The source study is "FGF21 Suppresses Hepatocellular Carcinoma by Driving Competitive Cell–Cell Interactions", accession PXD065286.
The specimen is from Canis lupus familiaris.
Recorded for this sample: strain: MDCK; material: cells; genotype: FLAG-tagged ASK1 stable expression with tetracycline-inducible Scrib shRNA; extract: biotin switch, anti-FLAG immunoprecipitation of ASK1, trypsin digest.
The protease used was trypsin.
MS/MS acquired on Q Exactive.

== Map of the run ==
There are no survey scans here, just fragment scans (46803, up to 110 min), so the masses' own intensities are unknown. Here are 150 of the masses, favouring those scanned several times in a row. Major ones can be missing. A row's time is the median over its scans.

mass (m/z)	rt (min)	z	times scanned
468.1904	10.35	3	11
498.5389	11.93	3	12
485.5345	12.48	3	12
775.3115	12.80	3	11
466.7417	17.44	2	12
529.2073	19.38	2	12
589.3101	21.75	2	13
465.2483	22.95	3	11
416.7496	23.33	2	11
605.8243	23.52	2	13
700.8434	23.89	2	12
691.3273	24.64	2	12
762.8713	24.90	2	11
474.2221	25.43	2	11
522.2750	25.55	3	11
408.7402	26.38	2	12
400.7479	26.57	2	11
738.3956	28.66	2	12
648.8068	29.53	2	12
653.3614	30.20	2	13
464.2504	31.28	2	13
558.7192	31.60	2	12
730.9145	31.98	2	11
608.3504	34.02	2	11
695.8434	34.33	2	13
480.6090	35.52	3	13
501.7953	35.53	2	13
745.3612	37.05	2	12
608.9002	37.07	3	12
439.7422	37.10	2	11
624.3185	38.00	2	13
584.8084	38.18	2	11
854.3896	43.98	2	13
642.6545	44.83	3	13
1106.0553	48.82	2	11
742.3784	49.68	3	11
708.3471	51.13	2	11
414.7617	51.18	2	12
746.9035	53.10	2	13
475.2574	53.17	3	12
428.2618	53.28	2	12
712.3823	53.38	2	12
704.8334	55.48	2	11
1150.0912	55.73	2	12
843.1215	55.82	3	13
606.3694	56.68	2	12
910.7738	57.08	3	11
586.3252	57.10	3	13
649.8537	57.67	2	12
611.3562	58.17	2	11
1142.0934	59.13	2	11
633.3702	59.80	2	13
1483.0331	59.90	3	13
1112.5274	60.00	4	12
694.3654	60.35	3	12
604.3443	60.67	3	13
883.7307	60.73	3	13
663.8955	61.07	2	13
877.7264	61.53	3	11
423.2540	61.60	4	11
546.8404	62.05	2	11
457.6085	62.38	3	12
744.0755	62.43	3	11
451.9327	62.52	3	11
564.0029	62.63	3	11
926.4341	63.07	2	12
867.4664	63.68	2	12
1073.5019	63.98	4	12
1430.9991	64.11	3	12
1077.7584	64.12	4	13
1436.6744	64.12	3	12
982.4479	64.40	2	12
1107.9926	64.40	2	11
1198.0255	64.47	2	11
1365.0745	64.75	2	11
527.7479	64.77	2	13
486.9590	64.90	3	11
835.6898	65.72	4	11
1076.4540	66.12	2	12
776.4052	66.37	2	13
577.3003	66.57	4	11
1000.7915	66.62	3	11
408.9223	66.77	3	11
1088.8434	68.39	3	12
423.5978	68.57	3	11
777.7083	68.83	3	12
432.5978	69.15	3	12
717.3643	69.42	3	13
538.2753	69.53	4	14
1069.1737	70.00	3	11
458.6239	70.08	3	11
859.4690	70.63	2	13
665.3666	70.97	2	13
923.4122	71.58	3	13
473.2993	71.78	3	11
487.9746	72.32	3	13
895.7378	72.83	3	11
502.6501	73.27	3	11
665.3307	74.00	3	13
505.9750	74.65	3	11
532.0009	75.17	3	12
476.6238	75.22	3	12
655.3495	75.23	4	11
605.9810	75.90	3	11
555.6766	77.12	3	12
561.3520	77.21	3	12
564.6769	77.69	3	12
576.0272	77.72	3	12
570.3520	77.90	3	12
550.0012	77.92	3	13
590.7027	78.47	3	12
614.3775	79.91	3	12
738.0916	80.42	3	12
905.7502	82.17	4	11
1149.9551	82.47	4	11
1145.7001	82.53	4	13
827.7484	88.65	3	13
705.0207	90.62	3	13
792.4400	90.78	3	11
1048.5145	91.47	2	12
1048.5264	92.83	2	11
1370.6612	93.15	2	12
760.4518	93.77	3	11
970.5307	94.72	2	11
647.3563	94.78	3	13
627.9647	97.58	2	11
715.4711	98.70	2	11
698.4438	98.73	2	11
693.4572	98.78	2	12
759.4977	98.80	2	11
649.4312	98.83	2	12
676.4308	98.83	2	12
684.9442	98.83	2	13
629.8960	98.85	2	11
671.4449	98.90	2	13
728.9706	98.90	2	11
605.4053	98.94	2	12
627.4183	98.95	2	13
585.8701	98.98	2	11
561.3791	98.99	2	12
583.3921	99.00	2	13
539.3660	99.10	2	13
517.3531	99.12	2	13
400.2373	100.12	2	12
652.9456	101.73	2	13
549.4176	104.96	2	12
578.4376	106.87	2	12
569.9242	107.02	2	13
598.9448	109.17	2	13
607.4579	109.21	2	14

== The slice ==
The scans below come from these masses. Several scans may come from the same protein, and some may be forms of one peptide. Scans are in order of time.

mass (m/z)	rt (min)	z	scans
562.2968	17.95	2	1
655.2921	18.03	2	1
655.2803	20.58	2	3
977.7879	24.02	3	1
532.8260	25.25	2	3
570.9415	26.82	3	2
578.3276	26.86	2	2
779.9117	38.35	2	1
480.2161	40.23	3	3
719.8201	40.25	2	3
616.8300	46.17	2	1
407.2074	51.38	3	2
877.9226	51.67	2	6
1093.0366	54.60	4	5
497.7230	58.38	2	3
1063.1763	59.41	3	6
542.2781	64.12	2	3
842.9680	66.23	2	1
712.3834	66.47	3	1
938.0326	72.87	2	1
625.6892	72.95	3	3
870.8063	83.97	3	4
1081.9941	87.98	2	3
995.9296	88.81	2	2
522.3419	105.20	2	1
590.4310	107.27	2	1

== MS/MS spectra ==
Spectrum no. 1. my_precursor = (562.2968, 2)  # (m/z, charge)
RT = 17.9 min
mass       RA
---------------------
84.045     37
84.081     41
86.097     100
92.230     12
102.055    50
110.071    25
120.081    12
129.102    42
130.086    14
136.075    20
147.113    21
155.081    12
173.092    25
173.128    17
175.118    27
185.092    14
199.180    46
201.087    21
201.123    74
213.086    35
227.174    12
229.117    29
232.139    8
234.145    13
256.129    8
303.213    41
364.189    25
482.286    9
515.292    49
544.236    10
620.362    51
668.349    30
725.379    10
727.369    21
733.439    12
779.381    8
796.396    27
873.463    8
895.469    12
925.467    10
Best match: DIVQGEHLGR
ID confidence: confident, 99%
Source protein: Tyrosine-protein kinase (JAK1, A0A8C0MB55)
Fragment annotation: [(86.097, "L/I immonium"), (201.123, "a2"), (102.055, "E immonium"), (84.045, "E-H2O immonium"), (668.349, "y6"), (229.117, "b2"), (175.118, "y1"), (796.396, "y7"), (110.071, "H immonium"), (895.469, "y8"), (482.286, "y4"), (232.139, "y2"), (779.381, "b7")]

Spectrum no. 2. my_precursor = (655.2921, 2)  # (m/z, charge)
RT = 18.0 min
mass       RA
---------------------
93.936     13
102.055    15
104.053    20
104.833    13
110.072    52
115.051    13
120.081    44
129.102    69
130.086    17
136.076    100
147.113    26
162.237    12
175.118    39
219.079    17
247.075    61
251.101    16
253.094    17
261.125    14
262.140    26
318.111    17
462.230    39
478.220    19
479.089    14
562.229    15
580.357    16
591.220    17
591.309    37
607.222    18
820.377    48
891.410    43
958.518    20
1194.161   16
Best match: MDATANDITSDR
ID confidence: probable, 90%
Source protein: Protein disulfide-isomerase A4 (PDIA4, A0A8I3RYV6)
Fragment annotation: [(247.075, "b2"), (820.377, "y7"), (891.410, "y8"), (175.118, "y1"), (591.309, "y5"), (104.053, "M immonium"), (478.220, "y4"), (219.079, "a2"), (318.111, "b3")]

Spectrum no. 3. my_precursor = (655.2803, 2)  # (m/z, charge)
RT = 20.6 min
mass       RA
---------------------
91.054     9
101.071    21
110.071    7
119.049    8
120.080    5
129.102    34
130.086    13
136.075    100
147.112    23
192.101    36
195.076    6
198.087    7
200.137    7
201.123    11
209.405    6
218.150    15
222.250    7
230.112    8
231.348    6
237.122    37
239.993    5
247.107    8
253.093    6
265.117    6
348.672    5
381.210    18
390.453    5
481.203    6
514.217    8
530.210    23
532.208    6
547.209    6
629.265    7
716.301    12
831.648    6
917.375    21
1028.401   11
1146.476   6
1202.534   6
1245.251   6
Best match: YTQSNSVC[+45.9877]YAK
ID confidence: probable, 90%
Source protein: Bifunctional purine biosynthesis protein ATIC (ATIC, A0A8I3PLT1)
Fragment annotation: [(136.075, "Y immonium"), (237.122, "a2"), (129.102, "y1-H2O"), (530.210, "y4"), (147.112, "y1"), (917.375, "y8"), (101.071, "Q immonium"), (381.210, "y3"), (218.150, "y2"), (130.086, "y1-NH3"), (716.301, "y6"), (201.123, "y2-NH3"), (1028.401, "y9-NH3"), (247.107, "b2-H2O"), (230.112, "int(TQ)"), (514.217, "y9-H2O++"), (200.137, "y2-H2O"), (629.265, "y5"), (1146.476, "y10"), (265.117, "b2")]

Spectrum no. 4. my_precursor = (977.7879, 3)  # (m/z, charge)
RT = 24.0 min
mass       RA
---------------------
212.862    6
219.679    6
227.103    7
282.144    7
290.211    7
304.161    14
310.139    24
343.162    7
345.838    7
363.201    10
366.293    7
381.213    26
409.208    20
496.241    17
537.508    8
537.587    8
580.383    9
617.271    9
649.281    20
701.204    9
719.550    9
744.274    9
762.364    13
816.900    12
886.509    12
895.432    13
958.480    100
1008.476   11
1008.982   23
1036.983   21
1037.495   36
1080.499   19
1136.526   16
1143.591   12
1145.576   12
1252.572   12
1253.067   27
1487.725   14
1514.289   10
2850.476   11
Best match: EPTVSEQSGPEGTGSTGGEGKPVLSEEER via the M+1 peak
ID confidence: probable, 90%
Source protein: UBX domain-containing protein 1 (UBXN1, A0A8I3RW88)
Fragment annotation: [(958.480, "y8"), (1253.067, "y25++ M+1"), (310.139, "b3-H2O"), (1008.982, "y20++ M+1"), (1036.983, "y21++"), (409.208, "b4-H2O"), (649.281, "y5"), (1080.499, "y22++"), (496.241, "b5-H2O"), (304.161, "y2"), (1487.725, "y14"), (895.432, "y18++"), (762.364, "y6"), (1252.572, "y25++"), (1143.591, "y10"), (1008.476, "y20++"), (227.103, "b2")]

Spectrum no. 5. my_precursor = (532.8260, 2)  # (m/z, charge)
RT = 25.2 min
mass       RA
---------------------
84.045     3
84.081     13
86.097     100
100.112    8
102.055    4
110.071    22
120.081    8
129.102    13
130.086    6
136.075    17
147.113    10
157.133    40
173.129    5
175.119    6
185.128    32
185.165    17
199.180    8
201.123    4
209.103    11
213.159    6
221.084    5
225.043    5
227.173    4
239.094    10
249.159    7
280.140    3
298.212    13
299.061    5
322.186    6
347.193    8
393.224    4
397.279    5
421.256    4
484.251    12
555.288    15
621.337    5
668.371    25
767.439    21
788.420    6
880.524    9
Best match: ALIVLAHAEK
ID confidence: confident, 99%
Source protein: NAD(P)H dehydrogenase [quinone] 1 (A0A8C0T6C3)
Fragment annotation: [(86.097, "L/I immonium"), (157.133, "a2"), (185.128, "b2"), (668.371, "y6"), (110.071, "H immonium"), (767.439, "y7"), (185.165, "int(IV-CO)"), (555.288, "y5"), (298.212, "b3"), (84.081, "K-NH3 immonium"), (129.102, "y1-H2O"), (484.251, "y4"), (209.103, "int(AH)"), (147.113, "y1"), (880.524, "y8"), (347.193, "y3"), (199.180, "int(LI-CO)"), (213.159, "int(IV)"), (130.086, "y1-NH3"), (322.186, "int(LAH)"), (397.279, "b4"), (393.224, "int(LAHA)"), (102.055, "E immonium"), (421.256, "int(VLAH)"), (227.173, "int(LI)"), (84.045, "E-H2O immonium"), (280.140, "int(AHA)")]

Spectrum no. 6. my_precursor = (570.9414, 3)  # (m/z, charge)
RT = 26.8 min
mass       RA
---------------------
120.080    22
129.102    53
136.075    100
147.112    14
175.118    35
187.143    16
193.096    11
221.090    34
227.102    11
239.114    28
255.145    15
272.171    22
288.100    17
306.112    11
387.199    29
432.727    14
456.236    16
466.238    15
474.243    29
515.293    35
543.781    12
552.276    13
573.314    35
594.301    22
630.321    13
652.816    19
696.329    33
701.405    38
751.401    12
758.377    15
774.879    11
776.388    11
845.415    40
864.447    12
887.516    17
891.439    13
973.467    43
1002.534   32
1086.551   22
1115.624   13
Best match: YGVSSMIQSQDKPDR
ID confidence: confident, 99%
Source protein: Aspartate--tRNA ligase, cytoplasmic (DARS1, A0A8C0SMQ2)
Fragment annotation: [(136.075, "Y immonium"), (973.467, "y8"), (845.415, "y7"), (175.118, "y1"), (515.293, "y4"), (221.090, "b2"), (696.329, "y12++"), (387.199, "y3"), (1086.551, "y9"), (652.816, "y11++"), (288.100, "int(SSM-H2O)"), (758.377, "y6"), (630.321, "y5"), (543.781, "y9++"), (306.112, "int(SSM)"), (193.096, "a2")]

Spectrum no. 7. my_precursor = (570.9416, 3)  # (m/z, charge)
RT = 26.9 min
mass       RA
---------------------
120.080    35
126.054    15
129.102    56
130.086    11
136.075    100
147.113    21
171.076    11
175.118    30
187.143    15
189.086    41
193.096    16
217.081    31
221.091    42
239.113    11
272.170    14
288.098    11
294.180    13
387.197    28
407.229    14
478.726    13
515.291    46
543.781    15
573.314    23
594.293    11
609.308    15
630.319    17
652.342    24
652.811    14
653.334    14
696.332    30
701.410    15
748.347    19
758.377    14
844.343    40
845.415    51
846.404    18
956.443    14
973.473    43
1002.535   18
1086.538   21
The same precursor as scan 6 and at about the same time. The peaks in common include that scan's y5, y6, y7, y8, y9, y9++, y11++ and y12++.
Best match: YGVSSMIQSQDKPDR
ID confidence: confident, 99%
Source protein: Aspartate--tRNA ligase, cytoplasmic (DARS1, A0A8C0SMQ2)
Fragment annotation: [(136.075, "Y immonium"), (845.415, "y7"), (515.291, "y4"), (973.473, "y8"), (221.091, "b2"), (696.332, "y12++"), (175.118, "y1"), (387.197, "y3"), (1086.538, "y9"), (630.319, "y5"), (193.096, "a2"), (543.781, "y9++"), (609.308, "y10++"), (758.377, "y6"), (956.443, "y8-NH3"), (652.811, "y11++"), (478.726, "y8-NH3++")]

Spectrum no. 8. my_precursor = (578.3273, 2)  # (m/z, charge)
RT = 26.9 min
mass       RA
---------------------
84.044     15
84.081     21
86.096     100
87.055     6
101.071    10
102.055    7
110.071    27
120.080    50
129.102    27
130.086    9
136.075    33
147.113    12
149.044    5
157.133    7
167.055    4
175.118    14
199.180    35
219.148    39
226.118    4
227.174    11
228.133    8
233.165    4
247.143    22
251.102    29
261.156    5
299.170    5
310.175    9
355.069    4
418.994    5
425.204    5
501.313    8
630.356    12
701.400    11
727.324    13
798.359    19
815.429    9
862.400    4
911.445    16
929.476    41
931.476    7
Best match: IINNAENLVR
ID confidence: confident, 99%
Source protein: Phosphoserine aminotransferase (PSAT1, A0A8P0S7H0)
Fragment annotation: [(86.096, "L/I immonium"), (929.476, "y8"), (199.180, "a2"), (84.044, "E-H2O immonium"), (175.118, "y1"), (630.356, "y5"), (227.174, "b2"), (815.429, "y7"), (501.313, "y4"), (102.055, "E immonium"), (87.055, "N immonium")]
Probably co-isolated: VFLATNSDYK, 2+, precursor 579.29. Ions: y1 147.113, b2 247.143, y2 310.175, y3 425.204, y6 727.324, y7 798.359, y8 911.445

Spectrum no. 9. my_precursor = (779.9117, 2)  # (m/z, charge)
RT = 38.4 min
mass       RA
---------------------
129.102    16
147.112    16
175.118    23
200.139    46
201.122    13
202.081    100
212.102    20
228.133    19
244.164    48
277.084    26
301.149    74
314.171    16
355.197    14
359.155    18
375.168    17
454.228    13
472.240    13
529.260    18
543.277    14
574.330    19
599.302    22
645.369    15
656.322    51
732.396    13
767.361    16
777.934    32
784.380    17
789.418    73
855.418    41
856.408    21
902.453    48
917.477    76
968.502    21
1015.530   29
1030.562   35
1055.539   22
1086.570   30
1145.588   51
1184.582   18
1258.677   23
Best match: SNVLDIQGSAAGSAIR
ID confidence: confident, 99%
Source protein: Protein disulfide-isomerase A4 (PDIA4, A0A8I3RYV6)
Fragment annotation: [(202.081, "b2"), (917.477, "y10"), (301.149, "b3"), (789.418, "y9"), (1145.588, "y12"), (1030.562, "y11"), (1258.677, "y13"), (175.118, "y1"), (574.330, "y6"), (529.260, "b5"), (645.369, "y7"), (732.396, "y8")]
Probably co-isolated: NLM[Oxidation]ESLAQGPEEPK, 2+, precursor 779.87. Ions: y1 147.112, b2 228.133, y2 244.164, b3 375.168, y5 599.302, y6 656.322, y7 784.380, y8 855.418, y9 968.502, y10 1055.539, y11 1184.582

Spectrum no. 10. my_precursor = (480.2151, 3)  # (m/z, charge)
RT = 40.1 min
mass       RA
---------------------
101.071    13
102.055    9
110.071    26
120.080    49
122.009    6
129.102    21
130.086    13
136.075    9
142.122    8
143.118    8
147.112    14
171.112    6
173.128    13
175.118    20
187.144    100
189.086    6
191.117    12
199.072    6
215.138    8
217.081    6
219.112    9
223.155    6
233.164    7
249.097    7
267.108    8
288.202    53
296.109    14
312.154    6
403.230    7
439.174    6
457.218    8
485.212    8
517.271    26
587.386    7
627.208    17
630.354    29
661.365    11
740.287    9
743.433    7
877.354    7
Best match: TIFAEHISDEC[+45.9877]K
ID confidence: probable, 90%
Source protein: Large ribosomal subunit protein uL3 (A0A8C0N6L0)
Fragment annotation: [(187.144, "a2"), (120.080, "F immonium"), (110.071, "H immonium"), (129.102, "y1-H2O"), (627.208, "y5"), (296.109, "y2"), (147.112, "y1"), (130.086, "y1-NH3"), (191.117, "int(FA-CO)"), (102.055, "E immonium"), (740.287, "y6"), (219.112, "int(FA)"), (215.138, "b2"), (485.212, "int(FAEH)"), (267.108, "int(EH)"), (877.354, "y7"), (249.097, "int(EH-H2O)"), (439.174, "y7++")]
Probably co-isolated: ESILNDIR, 2+, precursor 480.26. Ions: y1 175.118, b2 217.081, y2 288.202, y3 403.230, y4 517.271, y5 630.354, y6 743.433

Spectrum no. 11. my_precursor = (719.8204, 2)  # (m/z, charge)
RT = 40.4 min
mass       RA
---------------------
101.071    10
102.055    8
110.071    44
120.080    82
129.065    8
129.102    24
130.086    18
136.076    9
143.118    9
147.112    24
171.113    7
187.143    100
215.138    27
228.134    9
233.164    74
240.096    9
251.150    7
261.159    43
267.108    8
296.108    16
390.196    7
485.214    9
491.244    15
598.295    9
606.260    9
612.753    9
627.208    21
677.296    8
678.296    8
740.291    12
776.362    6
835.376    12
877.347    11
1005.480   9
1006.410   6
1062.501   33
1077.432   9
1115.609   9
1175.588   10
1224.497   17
The same neutral mass as scan 10, at another charge and at about the same time. The peaks in common include that scan's b2, y1, y2, y5, y6 and y7.
Best match: TIFAEHISDEC[+45.9877]K
ID confidence: probable, 90%
Source protein: Large ribosomal subunit protein uL3 (A0A8C0N6L0)
Fragment annotation: [(187.143, "a2"), (120.080, "F immonium"), (233.164, "int(IF-CO)"), (110.071, "H immonium"), (261.159, "int(IF)"), (215.138, "b2"), (129.102, "y1-H2O"), (147.112, "y1"), (627.208, "y5"), (130.086, "y1-NH3"), (1224.497, "y10"), (296.108, "y2"), (740.291, "y6"), (877.347, "y7"), (1077.432, "y9"), (612.753, "y10++"), (485.214, "int(FAEH)"), (102.055, "E immonium"), (267.108, "int(EH)"), (251.150, "int(HI)")]

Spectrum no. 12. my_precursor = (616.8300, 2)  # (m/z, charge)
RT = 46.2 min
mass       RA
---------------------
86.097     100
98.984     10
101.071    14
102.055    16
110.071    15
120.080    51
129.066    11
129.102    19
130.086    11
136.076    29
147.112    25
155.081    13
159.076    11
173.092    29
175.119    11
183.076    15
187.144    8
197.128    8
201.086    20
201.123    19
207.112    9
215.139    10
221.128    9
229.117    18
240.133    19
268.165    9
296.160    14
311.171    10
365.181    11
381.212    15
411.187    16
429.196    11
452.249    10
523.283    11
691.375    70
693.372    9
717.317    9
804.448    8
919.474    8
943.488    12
Best match: EALDIPAAASFK
ID confidence: confident, 99%
Source protein: Bifunctional purine biosynthesis protein ATIC (ATIC, A0A8I3PLT1)
Fragment annotation: [(86.097, "L/I immonium"), (691.375, "y7"), (120.080, "F immonium"), (173.092, "a2"), (147.112, "y1"), (201.086, "b2"), (129.102, "y1-H2O"), (240.133, "int(PAA)"), (201.123, "int(LD-CO)"), (229.117, "int(LD)"), (411.187, "b4-H2O"), (102.055, "a1"), (381.212, "y3"), (183.076, "b2-H2O"), (296.160, "b3-H2O"), (523.283, "y5"), (159.076, "int(AS)"), (130.086, "y1-NH3"), (429.196, "b4"), (452.249, "y4"), (311.171, "int(PAAA)")]

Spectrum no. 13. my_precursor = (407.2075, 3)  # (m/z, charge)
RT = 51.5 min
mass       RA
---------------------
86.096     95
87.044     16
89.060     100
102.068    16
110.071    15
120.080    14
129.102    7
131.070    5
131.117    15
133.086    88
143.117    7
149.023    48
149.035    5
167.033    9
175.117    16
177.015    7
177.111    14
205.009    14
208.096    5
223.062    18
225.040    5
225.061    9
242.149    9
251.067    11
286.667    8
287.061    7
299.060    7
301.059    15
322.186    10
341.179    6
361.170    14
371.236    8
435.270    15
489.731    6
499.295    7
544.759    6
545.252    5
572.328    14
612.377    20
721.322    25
Best match: LQSGIC[+45.9877]HLFR
ID confidence: probable, 90%
Source protein: Aspartate--tRNA ligase, cytoplasmic (DARS1, A0A8C0SMQ2)
Fragment annotation: [(86.096, "L/I immonium"), (721.322, "y5"), (175.117, "y1"), (110.071, "H immonium"), (435.270, "y3"), (120.080, "F immonium"), (361.170, "y5++"), (572.328, "y4"), (322.186, "y2"), (242.149, "b2"), (286.667, "y4++"), (489.731, "y8++"), (544.759, "y9-H2O++"), (545.252, "y9-NH3++")]

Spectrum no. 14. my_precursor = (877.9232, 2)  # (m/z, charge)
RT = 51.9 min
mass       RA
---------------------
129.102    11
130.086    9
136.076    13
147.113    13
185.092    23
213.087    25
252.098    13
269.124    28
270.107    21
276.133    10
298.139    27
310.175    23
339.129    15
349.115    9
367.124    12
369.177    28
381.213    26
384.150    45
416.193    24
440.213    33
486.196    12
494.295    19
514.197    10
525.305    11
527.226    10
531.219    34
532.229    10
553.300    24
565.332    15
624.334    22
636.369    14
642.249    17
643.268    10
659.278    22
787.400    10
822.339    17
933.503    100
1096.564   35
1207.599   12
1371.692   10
Best match: DPGNFQYPAEAALAYK
ID confidence: confident, 99%
Source protein: NAD(P)H dehydrogenase [quinone] 1 (A0A8C0T6C3)
Fragment annotation: [(933.503, "y9"), (384.150, "b4"), (1096.564, "y10"), (531.219, "b5"), (440.213, "int(PAEAA)"), (269.124, "int(PGN)"), (369.177, "int(PAEA)"), (298.139, "int(PAE)"), (381.213, "y3"), (213.087, "b2"), (416.193, "int(PGNF)"), (553.300, "int(PAEAAL)"), (185.092, "a2"), (310.175, "y2"), (659.278, "b6"), (270.107, "b3"), (494.295, "y4"), (642.249, "b6-NH3"), (822.339, "b7"), (565.332, "y5"), (636.369, "y6"), (136.076, "Y immonium"), (147.113, "y1"), (252.098, "b3-H2O"), (1207.599, "y11-NH3"), (367.124, "b4-NH3"), (129.102, "y1-H2O"), (514.197, "b5-NH3"), (1371.692, "y12"), (276.133, "int(FQ)"), (130.086, "y1-NH3")]

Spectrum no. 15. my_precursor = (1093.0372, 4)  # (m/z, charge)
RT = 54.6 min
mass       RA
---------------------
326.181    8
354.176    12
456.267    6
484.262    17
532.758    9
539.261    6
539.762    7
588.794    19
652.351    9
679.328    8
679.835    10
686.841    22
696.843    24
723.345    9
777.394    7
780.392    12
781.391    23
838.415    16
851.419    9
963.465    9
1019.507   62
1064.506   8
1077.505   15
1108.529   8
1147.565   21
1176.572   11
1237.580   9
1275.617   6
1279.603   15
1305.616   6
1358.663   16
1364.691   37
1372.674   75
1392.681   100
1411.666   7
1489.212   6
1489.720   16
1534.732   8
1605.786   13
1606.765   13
Best match: not identified

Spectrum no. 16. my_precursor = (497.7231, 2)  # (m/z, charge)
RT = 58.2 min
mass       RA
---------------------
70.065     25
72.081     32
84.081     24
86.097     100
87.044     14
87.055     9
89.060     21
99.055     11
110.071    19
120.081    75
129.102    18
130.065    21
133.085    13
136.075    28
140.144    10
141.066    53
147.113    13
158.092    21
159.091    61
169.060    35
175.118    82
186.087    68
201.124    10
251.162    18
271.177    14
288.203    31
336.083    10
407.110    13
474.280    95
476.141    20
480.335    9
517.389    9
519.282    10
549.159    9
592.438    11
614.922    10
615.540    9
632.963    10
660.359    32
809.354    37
Best match: ANC[+45.9877]WWLR
ID confidence: probable, 90%
Source protein: Bifunctional purine biosynthesis protein ATIC (ATIC, A0A8I3PLT1)
Fragment annotation: [(86.097, "L/I immonium"), (474.280, "y3"), (175.118, "y1"), (186.087, "b2"), (159.091, "W immonium"), (809.354, "y5"), (169.060, "b2-NH3"), (660.359, "y4"), (288.203, "y2"), (158.092, "a2"), (271.177, "y2-NH3"), (336.083, "int(C[+45.9877]W)"), (87.055, "N immonium")]

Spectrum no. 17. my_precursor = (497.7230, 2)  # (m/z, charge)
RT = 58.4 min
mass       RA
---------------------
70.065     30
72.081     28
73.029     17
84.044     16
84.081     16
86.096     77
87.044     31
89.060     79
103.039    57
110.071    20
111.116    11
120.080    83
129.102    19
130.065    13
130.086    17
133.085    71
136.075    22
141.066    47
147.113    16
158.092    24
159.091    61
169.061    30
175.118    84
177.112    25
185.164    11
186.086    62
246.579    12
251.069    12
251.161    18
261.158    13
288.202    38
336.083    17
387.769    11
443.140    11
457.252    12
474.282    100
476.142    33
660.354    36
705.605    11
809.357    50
The same precursor as scan 16 and at about the same time. Recurring here: that scan's b2, y1, y2, y3, y4 and y5.
Best match: ANC[+45.9877]WWLR
ID confidence: probable, 90%
Source protein: Bifunctional purine biosynthesis protein ATIC (ATIC, A0A8I3PLT1)
Fragment annotation: [(474.282, "y3"), (175.118, "y1"), (86.096, "L/I immonium"), (186.086, "b2"), (159.091, "W immonium"), (809.357, "y5"), (288.202, "y2"), (660.354, "y4"), (169.061, "b2-NH3"), (158.092, "a2"), (336.083, "int(C[+45.9877]W)"), (457.252, "y3-NH3")]

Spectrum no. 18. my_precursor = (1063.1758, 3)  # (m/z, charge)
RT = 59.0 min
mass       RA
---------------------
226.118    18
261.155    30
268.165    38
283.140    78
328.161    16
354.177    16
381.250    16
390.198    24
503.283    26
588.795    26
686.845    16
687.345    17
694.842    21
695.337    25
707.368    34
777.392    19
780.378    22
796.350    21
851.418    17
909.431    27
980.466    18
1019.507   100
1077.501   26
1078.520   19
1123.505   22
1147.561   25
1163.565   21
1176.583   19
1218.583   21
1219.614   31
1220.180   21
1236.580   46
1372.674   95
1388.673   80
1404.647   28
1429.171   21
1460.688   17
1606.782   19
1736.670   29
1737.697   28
Best match: no confident match

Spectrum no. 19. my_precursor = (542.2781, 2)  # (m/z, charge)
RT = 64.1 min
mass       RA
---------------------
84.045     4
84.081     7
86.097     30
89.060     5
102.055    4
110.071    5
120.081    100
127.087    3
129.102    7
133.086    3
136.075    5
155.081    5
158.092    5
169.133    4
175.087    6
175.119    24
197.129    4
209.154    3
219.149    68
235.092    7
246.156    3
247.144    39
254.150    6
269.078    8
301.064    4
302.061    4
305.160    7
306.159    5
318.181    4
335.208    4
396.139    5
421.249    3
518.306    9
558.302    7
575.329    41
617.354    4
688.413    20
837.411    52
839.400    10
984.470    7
Best match: VFC[+45.9877]IGPVFR
ID confidence: probable, 90%
Source protein: Aspartate--tRNA ligase, cytoplasmic (DARS1, A0A8C0SMQ2)
Fragment annotation: [(120.081, "F immonium"), (219.149, "a2"), (837.411, "y7"), (575.329, "y5"), (247.144, "b2"), (86.097, "L/I immonium"), (175.119, "y1"), (688.413, "y6"), (518.306, "y4"), (558.302, "y5-NH3"), (305.160, "y2-NH3"), (984.470, "y8"), (254.150, "int(GPV)"), (158.092, "y1-NH3"), (396.139, "b3"), (155.081, "int(GP)"), (197.129, "int(PV)"), (169.133, "int(PV-CO)"), (127.087, "int(GP-CO)"), (421.249, "y3")]

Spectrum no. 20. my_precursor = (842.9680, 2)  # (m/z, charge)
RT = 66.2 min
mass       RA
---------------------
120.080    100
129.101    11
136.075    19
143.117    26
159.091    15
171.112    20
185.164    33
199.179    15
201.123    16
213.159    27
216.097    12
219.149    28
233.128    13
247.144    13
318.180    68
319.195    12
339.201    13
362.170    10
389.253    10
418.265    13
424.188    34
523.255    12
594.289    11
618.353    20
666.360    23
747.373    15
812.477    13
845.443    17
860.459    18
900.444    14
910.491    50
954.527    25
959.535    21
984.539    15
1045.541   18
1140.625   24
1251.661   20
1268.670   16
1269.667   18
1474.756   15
Best match: GIFVQSVLPYYVATK
ID confidence: confident, 99%
Source protein: Very-long-chain 3-oxoacyl-CoA reductase (HSD17B12, A0A8C0MDV5)
Fragment annotation: [(120.080, "F immonium"), (318.180, "b3"), (424.188, "int(PYY)"), (143.117, "a2"), (954.527, "y8"), (1140.625, "y10"), (171.112, "b2"), (1251.661, "y11-NH3"), (136.075, "Y immonium"), (1269.667, "y11 M+1"), (1268.670, "y11"), (418.265, "y4"), (523.255, "int(PYYV)"), (319.195, "y3"), (129.101, "y1-H2O"), (594.289, "int(PYYVA)")]

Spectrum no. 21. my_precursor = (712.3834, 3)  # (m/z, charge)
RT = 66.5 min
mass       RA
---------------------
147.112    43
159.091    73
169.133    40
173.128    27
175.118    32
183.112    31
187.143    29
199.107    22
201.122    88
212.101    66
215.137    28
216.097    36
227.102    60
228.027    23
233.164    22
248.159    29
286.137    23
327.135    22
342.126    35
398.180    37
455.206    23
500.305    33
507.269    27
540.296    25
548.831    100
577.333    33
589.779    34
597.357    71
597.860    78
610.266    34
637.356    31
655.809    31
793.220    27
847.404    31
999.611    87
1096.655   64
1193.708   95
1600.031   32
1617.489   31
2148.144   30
Best match: EVSQPNWTPPPEVTLVLTK
ID confidence: probable, 90%
Source protein: Protein disulfide-isomerase A4 (PDIA4, A0A8I3RYV6)
Fragment annotation: [(548.831, "y10++"), (1193.708, "y11"), (201.122, "a2"), (999.611, "y9"), (597.860, "y11++ M+1"), (159.091, "W immonium"), (597.357, "y11++"), (212.101, "int(PN)"), (1096.655, "y10"), (227.102, "int(PE)"), (147.112, "y1"), (398.180, "int(PNW)"), (216.097, "int(SQ)"), (500.305, "y9++"), (637.356, "int(PPEVTL)"), (248.159, "y2"), (187.143, "int(TL-CO)"), (215.137, "int(TL)"), (199.107, "int(TP)")]

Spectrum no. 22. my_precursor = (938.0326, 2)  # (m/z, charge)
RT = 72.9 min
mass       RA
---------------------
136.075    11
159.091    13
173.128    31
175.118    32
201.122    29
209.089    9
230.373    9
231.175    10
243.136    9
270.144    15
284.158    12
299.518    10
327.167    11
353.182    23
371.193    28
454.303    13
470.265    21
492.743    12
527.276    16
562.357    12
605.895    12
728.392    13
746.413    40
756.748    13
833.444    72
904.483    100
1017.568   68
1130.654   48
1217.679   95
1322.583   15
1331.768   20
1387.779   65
Best match: SLTSVGLSLLASGGTATALR
ID confidence: probable, 90%
Source protein: Bifunctional purine biosynthesis protein ATIC (ATIC, A0A8I3PLT1)
Fragment annotation: [(904.483, "y10"), (1217.679, "y13"), (833.444, "y9"), (1017.568, "y11"), (1387.779, "y15"), (1130.654, "y12"), (746.413, "y8"), (175.118, "y1"), (173.128, "a2"), (201.122, "b2"), (371.193, "b4-H2O"), (527.276, "b6-H2O"), (284.158, "b3-H2O")]

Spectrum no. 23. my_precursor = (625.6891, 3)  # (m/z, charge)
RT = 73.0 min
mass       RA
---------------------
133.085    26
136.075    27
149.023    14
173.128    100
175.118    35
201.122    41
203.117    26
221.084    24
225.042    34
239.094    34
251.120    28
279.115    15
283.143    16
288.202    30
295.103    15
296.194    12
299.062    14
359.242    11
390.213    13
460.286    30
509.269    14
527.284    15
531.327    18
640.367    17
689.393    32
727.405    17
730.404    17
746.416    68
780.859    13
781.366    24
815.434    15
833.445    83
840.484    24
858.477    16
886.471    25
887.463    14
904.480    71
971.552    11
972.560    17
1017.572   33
Same neutral mass as scan 22, in a different charge state and at about the same time. Recurring here: scan 22's b2, y1, y8, y9, y10 and y11.
Best match: SLTSVGLSLLASGGTATALR
ID confidence: confident, 99%
Source protein: Bifunctional purine biosynthesis protein ATIC (ATIC, A0A8I3PLT1)
Fragment annotation: [(173.128, "a2"), (833.445, "y9"), (904.480, "y10"), (746.416, "y8"), (201.122, "b2"), (175.118, "y1"), (1017.572, "y11"), (689.393, "y7"), (288.202, "y2"), (460.286, "y4"), (886.471, "y10-H2O"), (840.484, "b9-H2O"), (531.327, "y5"), (727.405, "b8-H2O"), (640.367, "b7-H2O"), (815.434, "y9-H2O"), (527.284, "b6-H2O"), (887.463, "y10-NH3"), (359.242, "y3")]

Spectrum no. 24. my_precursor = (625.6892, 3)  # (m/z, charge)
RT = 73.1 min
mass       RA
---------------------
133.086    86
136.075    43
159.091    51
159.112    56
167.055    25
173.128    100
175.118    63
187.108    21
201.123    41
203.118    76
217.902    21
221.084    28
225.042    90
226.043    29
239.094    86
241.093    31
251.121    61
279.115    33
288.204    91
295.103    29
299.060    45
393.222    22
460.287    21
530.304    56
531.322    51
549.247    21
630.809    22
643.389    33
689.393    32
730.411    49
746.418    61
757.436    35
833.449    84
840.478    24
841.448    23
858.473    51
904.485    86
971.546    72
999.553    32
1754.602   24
Same precursor as scan 23 and at about the same time. The peaks in common include scan 23's y1, y2, y4, y5, y7, y8, y9 and y10.
Best match: SLTSVGLSLLASGGTATALR
ID confidence: probable, 90%
Source protein: Bifunctional purine biosynthesis protein ATIC (ATIC, A0A8I3PLT1)
Fragment annotation: [(173.128, "a2"), (288.204, "y2"), (904.485, "y10"), (833.449, "y9"), (175.118, "y1"), (746.418, "y8"), (531.322, "y5"), (201.123, "b2"), (999.553, "y11-H2O"), (689.393, "y7"), (840.478, "b9-H2O"), (460.287, "y4")]

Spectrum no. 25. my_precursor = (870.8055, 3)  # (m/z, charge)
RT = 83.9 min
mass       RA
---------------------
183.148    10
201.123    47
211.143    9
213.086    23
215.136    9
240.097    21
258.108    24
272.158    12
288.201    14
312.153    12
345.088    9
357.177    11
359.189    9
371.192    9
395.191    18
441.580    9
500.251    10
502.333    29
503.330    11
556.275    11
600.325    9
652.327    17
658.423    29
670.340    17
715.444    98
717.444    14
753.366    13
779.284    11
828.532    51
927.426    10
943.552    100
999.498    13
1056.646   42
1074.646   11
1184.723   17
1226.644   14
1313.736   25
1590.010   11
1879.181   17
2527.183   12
Best match: TVASPDVTVEQAVEQIDIGGVTLLR
ID confidence: confident, 99%
Source protein: Bifunctional purine biosynthesis protein ATIC (ATIC, A0A8I3PLT1)
Fragment annotation: [(943.552, "y9"), (715.444, "y7"), (828.532, "y8"), (201.123, "b2"), (1056.646, "y10"), (658.423, "y6"), (502.333, "y4"), (1313.736, "y12"), (258.108, "int(EQ)"), (213.086, "int(PD)"), (240.097, "int(EQ-H2O)"), (670.340, "b7"), (652.327, "b7-H2O"), (288.201, "y2"), (999.498, "b10"), (753.366, "b8-H2O"), (312.153, "int(PDV)"), (272.158, "b3"), (357.177, "int(VEQ)"), (359.189, "b4"), (371.192, "int(EQI)")]

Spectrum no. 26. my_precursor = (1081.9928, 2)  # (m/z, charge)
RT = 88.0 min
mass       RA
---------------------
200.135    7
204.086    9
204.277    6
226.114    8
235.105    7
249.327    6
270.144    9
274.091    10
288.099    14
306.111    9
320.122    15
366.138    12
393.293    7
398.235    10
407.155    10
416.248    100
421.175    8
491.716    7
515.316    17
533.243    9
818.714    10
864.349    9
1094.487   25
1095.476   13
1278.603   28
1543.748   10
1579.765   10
Best match: MSSFGDFIALSDIC[+45.9877]DVPTAK
ID confidence: probable, 90%
Source protein: Bifunctional purine biosynthesis protein ATIC (ATIC, A0A8I3PLT1)
Fragment annotation: [(416.248, "y4"), (1278.603, "y12"), (1094.487, "y10"), (515.316, "y5"), (320.122, "int(FGD)"), (288.099, "b3-H2O"), (398.235, "y4-H2O"), (407.155, "int(SFGD)"), (270.144, "int(PTA)"), (306.111, "b3"), (235.105, "int(SF)")]

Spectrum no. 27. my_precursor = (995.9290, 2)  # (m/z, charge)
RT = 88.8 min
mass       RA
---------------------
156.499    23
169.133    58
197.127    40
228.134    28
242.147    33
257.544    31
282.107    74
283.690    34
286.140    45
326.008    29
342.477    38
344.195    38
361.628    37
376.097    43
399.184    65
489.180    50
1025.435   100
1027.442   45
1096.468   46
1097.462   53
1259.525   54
Best match: DSPVFWYAPEC[+45.9877]LIQC[+45.9877]K
ID confidence: probable, 90%
Source protein: Tyrosine-protein kinase (JAK1, A0A8C0MB55)
Fragment annotation: [(1025.435, "y8"), (282.107, "b3-H2O"), (399.184, "b4"), (1259.525, "y10"), (1097.462, "y9 M+1"), (489.180, "int(PEC[+45.9877]L)"), (1096.468, "y9"), (376.097, "int(PEC[+45.9877])"), (344.195, "int(PVF)")]

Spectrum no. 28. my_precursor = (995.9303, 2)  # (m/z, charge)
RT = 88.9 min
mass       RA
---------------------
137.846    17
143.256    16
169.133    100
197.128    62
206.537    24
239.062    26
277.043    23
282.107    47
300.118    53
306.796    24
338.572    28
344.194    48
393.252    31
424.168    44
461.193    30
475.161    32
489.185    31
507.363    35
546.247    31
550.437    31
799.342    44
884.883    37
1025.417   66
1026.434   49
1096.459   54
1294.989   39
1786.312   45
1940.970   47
Best match: DSPVFWYAPEC[+45.9877]LIQC[+45.9877]K
ID confidence: probable, 90%
Source protein: Tyrosine-protein kinase (JAK1, A0A8C0MB55)
Fragment annotation: [(1025.417, "y8"), (1096.459, "y9"), (300.118, "b3"), (344.194, "int(PVF)"), (282.107, "b3-H2O"), (424.168, "y3"), (799.342, "y6"), (489.185, "int(PEC[+45.9877]L)"), (546.247, "b5")]

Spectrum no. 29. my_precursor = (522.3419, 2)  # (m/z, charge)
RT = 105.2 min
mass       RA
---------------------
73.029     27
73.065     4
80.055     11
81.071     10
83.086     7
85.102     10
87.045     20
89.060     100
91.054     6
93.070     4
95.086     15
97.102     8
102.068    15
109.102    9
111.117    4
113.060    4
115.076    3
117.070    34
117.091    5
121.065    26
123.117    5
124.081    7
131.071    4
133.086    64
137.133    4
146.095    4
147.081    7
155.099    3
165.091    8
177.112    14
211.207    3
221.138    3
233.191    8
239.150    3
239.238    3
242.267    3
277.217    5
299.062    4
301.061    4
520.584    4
Best match: unknown

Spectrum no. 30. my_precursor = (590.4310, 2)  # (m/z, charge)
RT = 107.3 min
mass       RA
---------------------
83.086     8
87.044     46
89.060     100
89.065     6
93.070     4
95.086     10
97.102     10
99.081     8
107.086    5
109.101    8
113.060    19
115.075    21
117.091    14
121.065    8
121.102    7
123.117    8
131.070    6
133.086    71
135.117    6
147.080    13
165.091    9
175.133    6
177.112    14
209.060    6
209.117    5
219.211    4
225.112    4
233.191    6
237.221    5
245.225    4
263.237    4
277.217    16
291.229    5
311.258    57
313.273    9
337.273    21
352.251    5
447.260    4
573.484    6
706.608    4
Best match: no confident match

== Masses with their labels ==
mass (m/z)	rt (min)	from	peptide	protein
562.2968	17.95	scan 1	DIVQGEHLGR	JAK1
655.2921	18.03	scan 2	MDATANDITSDR	PDIA4
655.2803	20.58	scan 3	YTQSNSVC[+45.9877]YAK	ATIC
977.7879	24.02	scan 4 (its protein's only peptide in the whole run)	EPTVSEQSGPEGTGSTGGEGKPVLSEEER via the M+1 peak	UBXN1 (rests on one peptide)
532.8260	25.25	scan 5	ALIVLAHAEK	NAD(P)H dehydrogenase [quinone] 1 (A0A8C0T6C3)
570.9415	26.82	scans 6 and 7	YGVSSMIQSQDKPDR	DARS1
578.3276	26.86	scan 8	IINNAENLVR	PSAT1
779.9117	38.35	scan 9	SNVLDIQGSAAGSAIR	PDIA4
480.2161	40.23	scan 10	TIFAEHISDEC[+45.9877]K	Large ribosomal subunit protein uL3 (A0A8C0N6L0)
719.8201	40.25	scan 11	TIFAEHISDEC[+45.9877]K	Large ribosomal subunit protein uL3 (A0A8C0N6L0)
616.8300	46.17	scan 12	EALDIPAAASFK	ATIC
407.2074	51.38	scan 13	LQSGIC[+45.9877]HLFR	DARS1
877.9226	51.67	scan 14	DPGNFQYPAEAALAYK	NAD(P)H dehydrogenase [quinone] 1 (A0A8C0T6C3)
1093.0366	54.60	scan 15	no label	-
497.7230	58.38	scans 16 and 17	ANC[+45.9877]WWLR	ATIC
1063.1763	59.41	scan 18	no label	-
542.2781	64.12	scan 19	VFC[+45.9877]IGPVFR	DARS1
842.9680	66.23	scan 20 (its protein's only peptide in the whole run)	GIFVQSVLPYYVATK	HSD17B12 (rests on one peptide)
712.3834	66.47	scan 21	EVSQPNWTPPPEVTLVLTK	PDIA4
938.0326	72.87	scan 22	SLTSVGLSLLASGGTATALR	ATIC
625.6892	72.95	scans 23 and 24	SLTSVGLSLLASGGTATALR	ATIC
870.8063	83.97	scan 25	TVASPDVTVEQAVEQIDIGGVTLLR	ATIC
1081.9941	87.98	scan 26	MSSFGDFIALSDIC[+45.9877]DVPTAK	ATIC
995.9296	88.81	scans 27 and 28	DSPVFWYAPEC[+45.9877]LIQC[+45.9877]K	JAK1
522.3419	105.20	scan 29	no label	-
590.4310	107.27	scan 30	no label	-

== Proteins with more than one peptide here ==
- Scans 1, 27 and 28: 2 peptides of Tyrosine-protein kinase (JAK1, A0A8C0MB55). These scans cover residues 582-591 and 1042-1057 of its 1154 residues.
- Scans 2, 9 and 21: 3 peptides of Protein disulfide-isomerase A4 (PDIA4, A0A8I3RYV6). These scans cover residues 163-181, 362-377 and 574-585 of its 636 residues.
- Scans 3, 12, 16, 17, 22, 23, 24, 25 and 26: 6 peptides of Bifunctional purine biosynthesis protein ATIC (ATIC, A0A8I3PLT1). These scans cover residues 23-42, 109-133, 255-266, 312-331, 427-437 and 462-468 of its 594 residues.
- Scans 5 and 14: 2 peptides of NAD(P)H dehydrogenase [quinone] 1 (A0A8C0T6C3). These scans cover residues 3-12 and 59-74 of its 271 residues.
- Scans 6, 7, 13 and 19: 3 peptides of Aspartate--tRNA ligase, cytoplasmic (DARS1, A0A8C0SMQ2). These scans cover residues 29-43, 198-207 and 265-273 of its 501 residues.